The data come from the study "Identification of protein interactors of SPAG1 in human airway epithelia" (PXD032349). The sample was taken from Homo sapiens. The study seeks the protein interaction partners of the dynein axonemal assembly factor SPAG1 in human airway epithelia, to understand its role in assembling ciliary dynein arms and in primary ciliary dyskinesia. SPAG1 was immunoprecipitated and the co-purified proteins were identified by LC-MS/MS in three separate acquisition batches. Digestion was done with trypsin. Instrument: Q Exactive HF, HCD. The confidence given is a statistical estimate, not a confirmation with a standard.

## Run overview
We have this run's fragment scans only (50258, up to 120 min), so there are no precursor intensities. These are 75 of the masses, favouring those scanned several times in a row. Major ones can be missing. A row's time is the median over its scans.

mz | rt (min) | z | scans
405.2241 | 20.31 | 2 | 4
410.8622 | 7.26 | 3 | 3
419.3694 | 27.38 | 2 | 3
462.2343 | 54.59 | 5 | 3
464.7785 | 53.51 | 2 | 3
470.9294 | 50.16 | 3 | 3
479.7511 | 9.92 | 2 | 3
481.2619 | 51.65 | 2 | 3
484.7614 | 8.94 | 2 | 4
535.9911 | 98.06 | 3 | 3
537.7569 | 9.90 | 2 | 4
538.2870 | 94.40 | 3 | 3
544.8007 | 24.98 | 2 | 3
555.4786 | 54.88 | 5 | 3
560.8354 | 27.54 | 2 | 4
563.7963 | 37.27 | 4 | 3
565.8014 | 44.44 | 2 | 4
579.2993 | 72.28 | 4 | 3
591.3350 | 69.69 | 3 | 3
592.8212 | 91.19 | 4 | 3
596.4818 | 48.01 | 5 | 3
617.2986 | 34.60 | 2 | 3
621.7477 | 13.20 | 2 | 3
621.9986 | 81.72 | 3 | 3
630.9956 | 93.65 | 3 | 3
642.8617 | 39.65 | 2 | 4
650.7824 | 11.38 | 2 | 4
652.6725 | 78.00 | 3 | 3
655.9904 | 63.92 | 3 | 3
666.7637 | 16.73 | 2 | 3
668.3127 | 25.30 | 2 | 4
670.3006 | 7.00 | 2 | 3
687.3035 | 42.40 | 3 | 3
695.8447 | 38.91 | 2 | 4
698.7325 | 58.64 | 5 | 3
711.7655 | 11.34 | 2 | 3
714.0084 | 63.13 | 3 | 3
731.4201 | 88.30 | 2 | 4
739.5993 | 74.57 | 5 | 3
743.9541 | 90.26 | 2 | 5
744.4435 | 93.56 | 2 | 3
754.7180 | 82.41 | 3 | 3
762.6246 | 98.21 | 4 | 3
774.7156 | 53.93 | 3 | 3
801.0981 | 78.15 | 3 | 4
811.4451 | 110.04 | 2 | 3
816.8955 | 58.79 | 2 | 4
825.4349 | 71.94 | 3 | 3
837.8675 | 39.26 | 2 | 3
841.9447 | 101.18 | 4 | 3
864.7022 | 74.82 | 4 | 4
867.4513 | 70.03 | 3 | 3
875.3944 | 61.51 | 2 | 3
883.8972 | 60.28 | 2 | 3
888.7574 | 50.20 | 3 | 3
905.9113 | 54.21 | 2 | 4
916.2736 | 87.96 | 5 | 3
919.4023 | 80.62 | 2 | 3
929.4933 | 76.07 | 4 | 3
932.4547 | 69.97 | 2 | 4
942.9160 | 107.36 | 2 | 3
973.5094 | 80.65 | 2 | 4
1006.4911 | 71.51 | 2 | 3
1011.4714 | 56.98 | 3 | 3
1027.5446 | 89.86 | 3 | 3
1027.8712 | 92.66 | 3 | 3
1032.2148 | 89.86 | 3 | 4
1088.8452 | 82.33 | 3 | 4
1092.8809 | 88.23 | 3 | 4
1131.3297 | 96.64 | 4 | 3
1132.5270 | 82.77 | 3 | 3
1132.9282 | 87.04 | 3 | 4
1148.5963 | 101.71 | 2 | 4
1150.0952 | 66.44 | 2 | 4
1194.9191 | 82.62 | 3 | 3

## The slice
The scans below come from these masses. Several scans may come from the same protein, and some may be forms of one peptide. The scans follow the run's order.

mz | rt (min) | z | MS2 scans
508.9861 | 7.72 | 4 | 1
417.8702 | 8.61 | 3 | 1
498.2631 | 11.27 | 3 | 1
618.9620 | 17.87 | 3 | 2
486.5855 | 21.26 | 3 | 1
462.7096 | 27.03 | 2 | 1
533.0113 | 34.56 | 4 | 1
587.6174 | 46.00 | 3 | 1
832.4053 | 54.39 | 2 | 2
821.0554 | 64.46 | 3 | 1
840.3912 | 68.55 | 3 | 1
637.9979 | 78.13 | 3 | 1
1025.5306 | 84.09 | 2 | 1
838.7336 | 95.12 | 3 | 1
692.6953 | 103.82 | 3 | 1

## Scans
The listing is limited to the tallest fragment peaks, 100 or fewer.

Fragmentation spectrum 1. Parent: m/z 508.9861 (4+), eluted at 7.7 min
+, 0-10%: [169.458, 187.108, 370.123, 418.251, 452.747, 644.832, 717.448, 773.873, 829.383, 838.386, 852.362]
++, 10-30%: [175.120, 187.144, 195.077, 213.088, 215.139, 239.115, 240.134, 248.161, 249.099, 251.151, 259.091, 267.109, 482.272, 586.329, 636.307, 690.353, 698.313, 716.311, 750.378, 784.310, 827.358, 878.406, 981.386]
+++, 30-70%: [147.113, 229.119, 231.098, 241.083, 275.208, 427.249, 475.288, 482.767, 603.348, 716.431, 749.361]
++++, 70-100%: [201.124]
Candidate peptides:
1) VEEEEERC[Trioxidation]QHLQAEKK	probable
From: Myosin-9 (MYH9, P35579)
Fragment ions: {"147.11": "y1+", "201.12": "a2+", "229.12": "b2+", "231.10": "int. EE-CO", "241.08": "int. EE-H2O", "251.15": "int. HL", "259.09": "int. EE", "275.21": "y2+", "427.25": "y7++", "475.29": "y4+", "482.27": "y8-H2O++", "482.77": "y8-NH3++", "586.33": "y5-NH3+", "603.35": "y5+", "636.31": "y10-NH3++", "644.83": "y10++", "716.43": "y6+", "773.87": "y12++", "829.38": "y13-H2O++", "838.39": "y13++"}

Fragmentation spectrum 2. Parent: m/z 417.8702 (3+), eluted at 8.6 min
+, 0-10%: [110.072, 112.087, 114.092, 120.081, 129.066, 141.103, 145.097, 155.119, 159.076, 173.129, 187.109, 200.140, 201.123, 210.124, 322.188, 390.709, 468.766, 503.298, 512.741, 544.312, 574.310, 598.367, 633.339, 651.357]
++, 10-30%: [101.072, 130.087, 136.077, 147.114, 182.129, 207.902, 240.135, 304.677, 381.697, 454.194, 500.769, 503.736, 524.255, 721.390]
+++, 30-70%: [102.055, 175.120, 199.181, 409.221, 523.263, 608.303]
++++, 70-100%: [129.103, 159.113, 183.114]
Candidate peptides:
1) QVEDEKNSFR	confident
From: Myosin-9 (MYH9, P35579)
Fragment ions: {"101.07": "a1+", "102.06": "imm(E)", "112.09": "imm(R-NH3)", "120.08": "imm(F)", "175.12": "y1+", "200.14": "a2+", "210.12": "b2-H2O+", "322.19": "y2+", "381.70": "y6-H2O++", "390.71": "y6++", "409.22": "y3+", "454.19": "b4-H2O+", "503.74": "y8-H2O++", "512.74": "y8++", "523.26": "y4+", "633.34": "y5-H2O+", "651.36": "y5+"}

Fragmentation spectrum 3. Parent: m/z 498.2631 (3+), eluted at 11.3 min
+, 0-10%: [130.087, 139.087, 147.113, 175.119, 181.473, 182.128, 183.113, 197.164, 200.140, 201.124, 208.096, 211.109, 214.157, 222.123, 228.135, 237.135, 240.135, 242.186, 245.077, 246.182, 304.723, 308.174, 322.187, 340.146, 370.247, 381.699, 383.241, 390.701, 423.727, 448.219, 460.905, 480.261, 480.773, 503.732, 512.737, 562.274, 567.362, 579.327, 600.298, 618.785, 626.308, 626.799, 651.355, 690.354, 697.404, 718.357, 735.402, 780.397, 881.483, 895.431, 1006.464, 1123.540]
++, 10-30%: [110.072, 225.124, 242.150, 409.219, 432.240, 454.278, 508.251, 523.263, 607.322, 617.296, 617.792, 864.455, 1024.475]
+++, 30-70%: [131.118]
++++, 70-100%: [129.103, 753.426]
Against scan 2, the neutral mass is about 241.18 Da heavier. Shared peaks include that scan's y1+, y2+, y3+, y4+, y5+, y6++ and y8++.
Candidate peptides:
1) LKQVEDEKNSFR	confident
From: Myosin-9 (MYH9, P35579)
Fragment ions: {"175.12": "y1+", "242.19": "b2+", "322.19": "y2+", "370.25": "b3+", "381.70": "y6-H2O++", "390.70": "y6++", "409.22": "y3+", "448.22": "y7++", "503.73": "y8-H2O++", "512.74": "y8++", "523.26": "y4+", "562.27": "y9++", "617.30": "y10-H2O++", "617.79": "y10-NH3++", "626.31": "y10++", "651.36": "y5+", "690.35": "y11++", "780.40": "y6+", "895.43": "y7+", "1006.46": "y8-H2O+", "1024.48": "y8+", "1123.54": "y9+"}
Likely interfering peptide: LQGEIAHVK, charge 2, m/z 497.79; its peaks: y1+ 147.11, b2+ 242.15, y2+ 246.18, y3+ 383.24, y4+ 454.28, y5+ 567.36, y7+ 753.43, y8+ 881.48

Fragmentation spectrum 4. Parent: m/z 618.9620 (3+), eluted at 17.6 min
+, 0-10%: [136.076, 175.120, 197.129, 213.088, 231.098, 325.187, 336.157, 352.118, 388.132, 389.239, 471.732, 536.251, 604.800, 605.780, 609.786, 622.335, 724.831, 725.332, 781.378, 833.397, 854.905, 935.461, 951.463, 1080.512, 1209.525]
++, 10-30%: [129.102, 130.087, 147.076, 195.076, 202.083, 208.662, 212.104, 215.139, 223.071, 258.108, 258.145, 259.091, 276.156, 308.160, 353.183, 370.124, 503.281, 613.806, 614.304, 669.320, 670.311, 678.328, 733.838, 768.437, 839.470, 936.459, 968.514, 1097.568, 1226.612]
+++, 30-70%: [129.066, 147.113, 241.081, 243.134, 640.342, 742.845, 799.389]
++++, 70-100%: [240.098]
Candidate peptides:
1) EQLEEEEEAKHNLEK	confident
From: Myosin-9 (MYH9, P35579)
Fragment ions: {"129.10": "y1-H2O+", "130.09": "y1-NH3+", "147.11": "y1+", "215.14": "int. LE-CO", "231.10": "int. EE-CO", "240.10": "b2-H2O+", "241.08": "b2-NH3+", "243.13": "int. LE", "258.11": "b2+", "258.15": "y2-H2O+", "259.09": "int. EE", "276.16": "y2+", "353.18": "b3-H2O+", "370.12": "int. EEE-H2O", "388.13": "int. EEE", "389.24": "y3+", "503.28": "y4+", "604.80": "y10-H2O++", "613.81": "y10++", "614.30": "y10++ isotope", "622.34": "y5-H2O+", "640.34": "y5+", "669.32": "y11-H2O++", "678.33": "y11++", "724.83": "b12-H2O++", "725.33": "b12-H2O++ isotope", "733.84": "y12-H2O++", "742.85": "y12++", "768.44": "y6+", "799.39": "y13++", "839.47": "y7+", "854.91": "y14-NH3++", "968.51": "y8+", "1097.57": "y9+", "1226.61": "y10+"}

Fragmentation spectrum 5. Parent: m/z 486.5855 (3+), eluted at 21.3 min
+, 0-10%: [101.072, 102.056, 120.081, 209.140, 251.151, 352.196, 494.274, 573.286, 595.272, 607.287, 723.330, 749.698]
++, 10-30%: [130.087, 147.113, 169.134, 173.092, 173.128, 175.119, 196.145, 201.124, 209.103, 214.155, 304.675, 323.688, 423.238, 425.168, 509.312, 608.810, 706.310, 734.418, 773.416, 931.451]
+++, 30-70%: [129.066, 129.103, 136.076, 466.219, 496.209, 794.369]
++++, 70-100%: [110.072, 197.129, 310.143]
Candidate peptides:
1) QIATLHAQVADM[Dioxidation]K	probable
From: Myosin-9 (MYH9, P35579)
Fragment ions: {"101.07": "a1+", "110.07": "imm(H)", "129.10": "y1-H2O+", "130.09": "y1-NH3+", "147.11": "y1+", "173.09": "int. AT", "209.10": "int. HA", "214.16": "a2+", "251.15": "int. LH", "310.14": "y2+", "323.69": "b6-H2O++", "352.20": "int. TLH", "423.24": "b8-H2O++", "425.17": "y3+", "466.22": "y8++", "496.21": "y4+", "509.31": "b5-H2O+", "573.29": "y10++", "595.27": "y5+", "608.81": "y11++", "706.31": "y6-NH3+", "723.33": "y6+", "794.37": "y7+"}

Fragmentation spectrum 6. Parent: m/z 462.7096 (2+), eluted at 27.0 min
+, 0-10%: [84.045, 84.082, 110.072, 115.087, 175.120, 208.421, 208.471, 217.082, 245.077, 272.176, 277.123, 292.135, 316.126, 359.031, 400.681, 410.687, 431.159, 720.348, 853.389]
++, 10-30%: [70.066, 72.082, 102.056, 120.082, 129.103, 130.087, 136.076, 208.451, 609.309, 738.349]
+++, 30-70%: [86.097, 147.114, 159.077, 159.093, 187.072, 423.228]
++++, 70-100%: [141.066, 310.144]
Candidate peptides:
1) ADEWLM[Dioxidation]K	probable
From: Myosin-9 (MYH9, P35579) (or a close relative)
Fragment ions: {"84.05": "imm(E-H2O)", "84.08": "imm(K-NH3)", "86.10": "imm(L/I)", "102.06": "imm(E)", "129.10": "y1-H2O+", "130.09": "y1-NH3+", "147.11": "y1+", "159.08": "a2+", "159.09": "imm(W)", "187.07": "b2+", "217.08": "int. DE-CO", "245.08": "int. DE", "277.12": "int. LM[Dioxidation]", "292.14": "y2-H2O+", "310.14": "y2+", "423.23": "y3+", "431.16": "int. DEW", "609.31": "y4+", "720.35": "y5-H2O+", "738.35": "y5+"}

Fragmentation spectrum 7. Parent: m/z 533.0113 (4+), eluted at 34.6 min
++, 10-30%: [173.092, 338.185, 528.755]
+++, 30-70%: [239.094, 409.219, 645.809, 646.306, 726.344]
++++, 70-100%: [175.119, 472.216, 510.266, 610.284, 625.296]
Candidate peptides:
1) [Acetyl]-RHEM[Oxidation]PPHIYAITDTAYR	possible
From: Myosin-9 (MYH9, P35579), if the peptide is right
Fragment ions: {"173.09": "int. TA", "175.12": "y1+", "338.19": "y2+", "409.22": "y3+", "472.22": "b7++", "510.27": "y4+", "528.76": "b8++", "610.28": "b9++", "625.30": "y5+", "645.81": "b10++", "646.31": "b10++ isotope", "726.34": "y6+"}

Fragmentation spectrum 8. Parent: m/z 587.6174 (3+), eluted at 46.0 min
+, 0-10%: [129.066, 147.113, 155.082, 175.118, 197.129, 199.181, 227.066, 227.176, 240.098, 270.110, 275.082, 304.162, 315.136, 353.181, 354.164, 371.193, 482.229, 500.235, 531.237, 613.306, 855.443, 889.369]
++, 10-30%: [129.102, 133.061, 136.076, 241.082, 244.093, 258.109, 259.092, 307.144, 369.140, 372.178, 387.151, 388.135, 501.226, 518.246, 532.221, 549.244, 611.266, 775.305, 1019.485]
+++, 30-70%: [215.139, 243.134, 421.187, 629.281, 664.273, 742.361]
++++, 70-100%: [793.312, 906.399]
Candidate peptides:
1) LEEEQIILEDQNC[Carbamidomethyl]K	confident
From: Myosin-9 (MYH9, P35579)
Fragment ions: {"129.10": "y1-H2O+", "147.11": "y1+", "199.18": "int. II-CO", "215.14": "a2+", "227.18": "int. II", "240.10": "int. EQ-H2O", "241.08": "int. EE-H2O", "243.13": "b2+", "244.09": "int. DQ", "258.11": "int. EQ", "259.09": "int. EE", "275.08": "int. NC[Carbamidomethyl]", "307.14": "y2+", "353.18": "int. EQI-H2O", "354.16": "b3-H2O+", "369.14": "int. EEQ-H2O", "371.19": "int. EQI", "372.18": "b3+", "387.15": "int. EEQ", "388.14": "int. EEE", "421.19": "y3+", "500.24": "int. EEQI", "501.23": "b4+", "531.24": "y4-H2O+", "532.22": "y4-NH3+", "549.24": "y4+", "611.27": "b5-H2O+", "629.28": "b5+", "664.27": "y5+", "742.36": "b6+", "775.31": "y6-H2O+", "793.31": "y6+", "855.44": "b7+", "889.37": "y7-NH3+", "906.40": "y7+", "1019.49": "y8+"}

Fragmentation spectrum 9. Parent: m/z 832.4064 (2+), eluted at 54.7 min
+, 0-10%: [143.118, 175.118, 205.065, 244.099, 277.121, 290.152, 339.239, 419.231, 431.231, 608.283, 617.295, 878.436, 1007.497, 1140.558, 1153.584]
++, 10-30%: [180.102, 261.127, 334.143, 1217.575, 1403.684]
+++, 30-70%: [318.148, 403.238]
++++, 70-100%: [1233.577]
Candidate peptides:
1) IM[Oxidation]GIPEEEQM[Dioxidation]GLLR	unlikely
From: Myosin-9 (MYH9, P35579), if the peptide is right
Fragment ions: {"175.12": "y1+", "205.07": "int. M[Oxidation]G", "261.13": "b2+", "290.15": "a3+", "318.15": "b3+", "334.14": "int. M[Dioxidation]GL", "403.24": "a4+", "431.23": "b4+", "608.28": "y10-H2O++", "617.30": "y10++", "878.44": "y7+", "1007.50": "y8+", "1233.58": "y10+", "1403.68": "y12+"}

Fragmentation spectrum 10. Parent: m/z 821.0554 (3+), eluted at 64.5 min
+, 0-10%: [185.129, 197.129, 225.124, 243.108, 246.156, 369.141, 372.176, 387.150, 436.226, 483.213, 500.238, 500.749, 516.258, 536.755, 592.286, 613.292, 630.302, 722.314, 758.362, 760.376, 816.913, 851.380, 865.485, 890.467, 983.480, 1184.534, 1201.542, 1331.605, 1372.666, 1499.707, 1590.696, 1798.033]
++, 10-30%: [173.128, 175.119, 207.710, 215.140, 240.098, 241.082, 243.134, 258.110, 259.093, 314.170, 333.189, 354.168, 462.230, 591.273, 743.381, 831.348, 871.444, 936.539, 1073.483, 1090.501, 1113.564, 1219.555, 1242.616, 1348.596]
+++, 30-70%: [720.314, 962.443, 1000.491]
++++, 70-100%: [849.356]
Candidate peptides:
1) KMQQNIQELEEQLEEEESAR	confident
From: Myosin-9 (MYH9, P35579)
Fragment ions: {"175.12": "y1+", "215.14": "int. EL-CO", "225.12": "int. EL-H2O", "240.10": "int. QE-H2O", "241.08": "int. EE-H2O", "243.11": "int. QN", "243.13": "int. EL", "246.16": "y2+", "258.11": "int. QE", "259.09": "int. EE", "333.19": "y3+", "354.17": "int. ELE-H2O", "369.14": "int. EEQ-H2O", "372.18": "int. ELE", "387.15": "int. EEQ", "436.23": "b7++", "462.23": "y4+", "500.24": "int. QELE", "500.75": "b8++", "516.26": "b4+", "536.76": "y9-H2O++", "591.27": "y5+", "613.29": "b10-NH3++", "630.30": "b5+", "720.31": "y6+", "743.38": "b6+", "831.35": "y7-H2O+", "849.36": "y7+", "851.38": "y14-NH3++", "871.44": "b7+", "962.44": "y8+", "1000.49": "b8+", "1073.48": "y9-NH3+", "1090.50": "y9+", "1113.56": "b9+", "1201.54": "y10-H2O+", "1219.56": "y10+", "1242.62": "b10+", "1348.60": "y11+", "1499.71": "b12+", "1590.70": "y13+"}

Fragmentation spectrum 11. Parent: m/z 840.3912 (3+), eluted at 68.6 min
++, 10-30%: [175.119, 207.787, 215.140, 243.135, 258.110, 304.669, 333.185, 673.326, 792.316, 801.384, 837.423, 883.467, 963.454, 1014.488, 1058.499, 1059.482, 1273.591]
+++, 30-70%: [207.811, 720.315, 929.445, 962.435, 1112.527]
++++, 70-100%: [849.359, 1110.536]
Candidate peptides:
1) [Acetyl]-KM[Oxidation]QQNIQELEEQLEEEESAR	unlikely
From: Myosin-9 (MYH9, P35579), if the peptide is right
Fragment ions: {"175.12": "y1+", "215.14": "int. EL-CO", "243.14": "int. EL", "258.11": "int. QE", "333.19": "y3+", "720.32": "y6+", "801.38": "b6+", "849.36": "y7+", "929.45": "b7+", "962.44": "y8+", "1058.50": "b8+"}

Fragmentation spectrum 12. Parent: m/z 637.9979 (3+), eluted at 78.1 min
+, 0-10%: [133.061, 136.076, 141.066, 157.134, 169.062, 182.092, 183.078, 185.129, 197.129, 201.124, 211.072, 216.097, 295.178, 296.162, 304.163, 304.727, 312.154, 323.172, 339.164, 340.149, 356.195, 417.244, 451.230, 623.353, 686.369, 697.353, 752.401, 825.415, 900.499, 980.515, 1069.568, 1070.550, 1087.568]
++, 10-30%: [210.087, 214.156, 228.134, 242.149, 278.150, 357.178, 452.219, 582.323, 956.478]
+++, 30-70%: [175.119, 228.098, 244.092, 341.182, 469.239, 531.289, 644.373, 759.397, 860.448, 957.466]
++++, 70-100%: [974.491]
Candidate peptides:
1) [Acetyl]-ANLQIDQINTDLNLER	likely
From: Myosin-9 (MYH9, P35579), if the peptide is right
Fragment ions: {"175.12": "y1+", "210.09": "b2-H2O+", "211.07": "b2-NH3+", "214.16": "int. LQ-CO", "216.10": "int. NT", "228.10": "b2+", "228.13": "int. NL", "242.15": "int. LQ", "244.09": "int. DQ", "304.16": "y2+", "323.17": "b3-H2O+", "341.18": "b3+", "356.20": "int. NLQ", "357.18": "int. QID", "417.24": "y3+", "451.23": "b4-H2O+", "452.22": "b4-NH3+", "469.24": "b4+", "531.29": "y4+", "582.32": "b5+", "644.37": "y5+", "697.35": "b6+", "759.40": "y6+", "825.42": "b7+", "860.45": "y7+", "956.48": "y8-H2O+", "957.47": "y8-NH3+", "974.49": "y8+", "1069.57": "y9-H2O+", "1070.55": "y9-NH3+", "1087.57": "y9+"}

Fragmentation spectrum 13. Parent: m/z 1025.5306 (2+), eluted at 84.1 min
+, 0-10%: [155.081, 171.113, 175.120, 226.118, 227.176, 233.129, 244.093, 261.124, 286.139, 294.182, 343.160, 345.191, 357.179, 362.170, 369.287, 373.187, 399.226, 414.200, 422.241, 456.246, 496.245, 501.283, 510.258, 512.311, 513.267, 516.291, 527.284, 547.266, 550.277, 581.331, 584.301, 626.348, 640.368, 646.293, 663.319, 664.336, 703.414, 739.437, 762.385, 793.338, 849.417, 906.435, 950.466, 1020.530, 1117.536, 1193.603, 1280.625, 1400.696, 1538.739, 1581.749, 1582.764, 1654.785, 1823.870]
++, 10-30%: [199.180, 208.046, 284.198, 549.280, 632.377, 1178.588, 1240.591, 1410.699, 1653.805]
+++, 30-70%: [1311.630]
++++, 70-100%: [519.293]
Candidate peptides:
1) IIGLDQVAGM[Dioxidation]SETALPGAFK	probable
From: Myosin-9 (MYH9, P35579)
Fragment ions: {"155.08": "int. PG", "171.11": "int. IG", "199.18": "a2+", "226.12": "int. PGA", "227.18": "b2+", "244.09": "int. DQ", "284.20": "b3+", "286.14": "int. GLD", "294.18": "y2+", "343.16": "int. DQV", "357.18": "int. LDQ", "373.19": "int. PGAF", "399.23": "int. IGLD", "414.20": "int. GLDQ", "422.24": "y4+", "456.25": "int. LDQV", "512.31": "b5+", "519.29": "y5+", "632.38": "y6+", "640.37": "b6+", "703.41": "y7+", "739.44": "b7+", "1020.53": "y10+", "1240.59": "y12+", "1311.63": "y13+", "1410.70": "y14+", "1823.87": "y18+"}

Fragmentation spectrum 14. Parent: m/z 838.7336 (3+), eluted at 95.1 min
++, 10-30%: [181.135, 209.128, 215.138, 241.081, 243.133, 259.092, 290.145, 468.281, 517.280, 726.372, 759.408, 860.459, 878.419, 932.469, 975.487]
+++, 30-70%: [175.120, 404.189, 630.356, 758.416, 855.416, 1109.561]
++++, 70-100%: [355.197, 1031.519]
Candidate peptides:
1) [Acetyl]-IAQLEEELEEEQGNTELINDR	probable
From: Myosin-9 (MYH9, P35579)
Fragment ions: {"175.12": "y1+", "209.13": "b2-H2O+", "215.14": "int. LE-CO", "241.08": "int. EE-H2O", "243.13": "int. LE", "259.09": "int. EE", "290.15": "y2+", "355.20": "b3+", "404.19": "y3+", "468.28": "b4+", "517.28": "y4+", "630.36": "y5+", "726.37": "b6+", "759.41": "y6+", "855.42": "b7+", "860.46": "y7+", "1031.52": "y9+"}

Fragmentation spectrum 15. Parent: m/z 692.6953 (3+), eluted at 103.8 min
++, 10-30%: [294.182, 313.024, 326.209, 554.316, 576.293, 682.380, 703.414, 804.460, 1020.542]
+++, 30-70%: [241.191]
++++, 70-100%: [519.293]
Candidate peptides:
1) [Acetyl]-IIGLDQVAGM[Oxidation]SETALPGAFK	possible
From: Myosin-9 (MYH9, P35579), if the peptide is right
Fragment ions: {"241.19": "a2+", "294.18": "y2+", "326.21": "b3+", "519.29": "y5+", "554.32": "b5+", "682.38": "b6+", "703.41": "y7+", "804.46": "y8+", "1020.54": "y10+"}

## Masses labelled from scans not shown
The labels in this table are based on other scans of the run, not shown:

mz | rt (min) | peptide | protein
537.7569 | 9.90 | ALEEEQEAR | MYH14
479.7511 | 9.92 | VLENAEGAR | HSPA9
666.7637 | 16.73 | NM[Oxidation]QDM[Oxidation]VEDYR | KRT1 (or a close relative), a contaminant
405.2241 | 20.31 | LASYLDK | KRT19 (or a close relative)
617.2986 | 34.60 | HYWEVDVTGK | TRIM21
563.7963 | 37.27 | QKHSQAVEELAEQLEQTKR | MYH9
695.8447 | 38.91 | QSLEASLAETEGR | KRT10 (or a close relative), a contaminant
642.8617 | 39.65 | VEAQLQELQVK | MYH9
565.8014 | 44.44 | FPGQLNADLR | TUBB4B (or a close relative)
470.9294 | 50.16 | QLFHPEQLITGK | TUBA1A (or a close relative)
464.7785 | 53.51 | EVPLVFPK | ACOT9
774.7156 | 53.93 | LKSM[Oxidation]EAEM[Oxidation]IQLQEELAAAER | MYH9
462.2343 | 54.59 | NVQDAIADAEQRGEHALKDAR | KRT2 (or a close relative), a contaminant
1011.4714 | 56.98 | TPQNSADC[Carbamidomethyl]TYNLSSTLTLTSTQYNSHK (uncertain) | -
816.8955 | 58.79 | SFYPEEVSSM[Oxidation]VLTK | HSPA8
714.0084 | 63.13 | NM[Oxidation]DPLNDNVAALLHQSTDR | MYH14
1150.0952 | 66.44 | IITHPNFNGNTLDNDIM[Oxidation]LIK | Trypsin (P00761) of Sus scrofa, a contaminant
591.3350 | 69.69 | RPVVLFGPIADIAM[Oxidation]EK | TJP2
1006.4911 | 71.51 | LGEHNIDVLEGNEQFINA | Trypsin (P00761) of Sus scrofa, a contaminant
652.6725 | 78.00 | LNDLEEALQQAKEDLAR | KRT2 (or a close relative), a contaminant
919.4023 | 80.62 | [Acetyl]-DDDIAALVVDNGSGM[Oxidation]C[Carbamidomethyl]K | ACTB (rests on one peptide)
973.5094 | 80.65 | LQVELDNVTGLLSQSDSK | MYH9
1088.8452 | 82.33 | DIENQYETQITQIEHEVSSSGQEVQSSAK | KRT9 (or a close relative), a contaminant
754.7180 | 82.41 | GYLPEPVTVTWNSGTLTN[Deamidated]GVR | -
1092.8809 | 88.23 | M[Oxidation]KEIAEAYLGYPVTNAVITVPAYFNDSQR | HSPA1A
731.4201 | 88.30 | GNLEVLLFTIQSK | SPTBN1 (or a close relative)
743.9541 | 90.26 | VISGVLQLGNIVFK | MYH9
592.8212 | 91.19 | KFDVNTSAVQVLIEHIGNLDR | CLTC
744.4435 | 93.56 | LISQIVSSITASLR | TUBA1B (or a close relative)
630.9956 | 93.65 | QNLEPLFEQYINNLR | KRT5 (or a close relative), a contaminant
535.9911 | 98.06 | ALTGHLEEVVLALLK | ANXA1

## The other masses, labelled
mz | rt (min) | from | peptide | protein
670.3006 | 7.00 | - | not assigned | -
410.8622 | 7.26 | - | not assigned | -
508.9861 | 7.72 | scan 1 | VEEEEERC[Trioxidation]QHLQAEKK | MYH9
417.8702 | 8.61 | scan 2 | QVEDEKNSFR | MYH9
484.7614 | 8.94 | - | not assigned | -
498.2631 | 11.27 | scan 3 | LKQVEDEKNSFR | MYH9
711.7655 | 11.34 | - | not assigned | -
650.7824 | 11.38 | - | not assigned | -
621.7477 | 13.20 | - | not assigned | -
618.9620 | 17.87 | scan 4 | EQLEEEEEAKHNLEK | MYH9
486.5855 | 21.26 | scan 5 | QIATLHAQVADM[Dioxidation]K | MYH9
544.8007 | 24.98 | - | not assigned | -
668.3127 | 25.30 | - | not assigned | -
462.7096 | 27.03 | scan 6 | ADEWLM[Dioxidation]K | MYH9 (or a close relative)
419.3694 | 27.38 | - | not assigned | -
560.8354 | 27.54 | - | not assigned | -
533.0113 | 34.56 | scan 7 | [Acetyl]-RHEM[Oxidation]PPHIYAITDTAYR (only a guess) | MYH9, if the peptide is right
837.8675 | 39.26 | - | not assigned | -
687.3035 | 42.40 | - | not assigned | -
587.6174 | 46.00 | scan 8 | LEEEQIILEDQNC[Carbamidomethyl]K | MYH9
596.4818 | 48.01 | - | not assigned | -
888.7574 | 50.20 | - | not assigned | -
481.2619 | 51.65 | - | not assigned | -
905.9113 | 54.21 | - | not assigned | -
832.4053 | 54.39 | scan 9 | IM[Oxidation]GIPEEEQM[Dioxidation]GLLR (only a guess) | MYH9, if the peptide is right
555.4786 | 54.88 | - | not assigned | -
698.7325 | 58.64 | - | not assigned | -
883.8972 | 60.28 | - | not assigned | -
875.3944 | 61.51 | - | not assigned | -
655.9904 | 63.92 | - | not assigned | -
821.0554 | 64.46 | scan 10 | KMQQNIQELEEQLEEEESAR | MYH9
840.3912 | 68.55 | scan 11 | [Acetyl]-KM[Oxidation]QQNIQELEEQLEEEESAR (only a guess) | MYH9, if the peptide is right
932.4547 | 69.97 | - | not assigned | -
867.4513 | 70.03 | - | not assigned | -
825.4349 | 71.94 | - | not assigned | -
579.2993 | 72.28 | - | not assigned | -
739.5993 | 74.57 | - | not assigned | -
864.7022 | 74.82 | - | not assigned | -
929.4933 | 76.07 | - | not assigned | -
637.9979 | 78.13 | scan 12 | [Acetyl]-ANLQIDQINTDLNLER (uncertain) | MYH9, if the peptide is right
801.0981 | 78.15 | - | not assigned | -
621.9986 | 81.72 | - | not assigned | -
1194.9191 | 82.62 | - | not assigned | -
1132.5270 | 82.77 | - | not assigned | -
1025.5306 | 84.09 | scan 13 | IIGLDQVAGM[Dioxidation]SETALPGAFK | MYH9
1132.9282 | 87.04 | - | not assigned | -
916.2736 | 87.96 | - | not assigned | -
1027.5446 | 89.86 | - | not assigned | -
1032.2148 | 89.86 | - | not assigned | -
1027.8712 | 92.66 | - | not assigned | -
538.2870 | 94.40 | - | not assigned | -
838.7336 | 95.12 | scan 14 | [Acetyl]-IAQLEEELEEEQGNTELINDR | MYH9
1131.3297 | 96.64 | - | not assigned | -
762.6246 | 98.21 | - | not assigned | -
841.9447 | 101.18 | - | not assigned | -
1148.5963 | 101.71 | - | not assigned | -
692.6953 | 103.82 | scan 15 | [Acetyl]-IIGLDQVAGM[Oxidation]SETALPGAFK (only a guess) | MYH9, if the peptide is right
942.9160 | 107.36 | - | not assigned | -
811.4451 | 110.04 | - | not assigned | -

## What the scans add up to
- Scans 1, 2, 3, 4, 5, 6, 8, 10, 13 and 14: 10 peptides of Myosin-9 (MYH9, P35579). These scans cover residues 581-587, 618-637, 924-959, 976-989, 1331-1370 and 1731-1751 of its 1960 residues. 1 of the peptides could also come from a close relative. Scans 7, 9, 11, 12 and 15 may belong here too.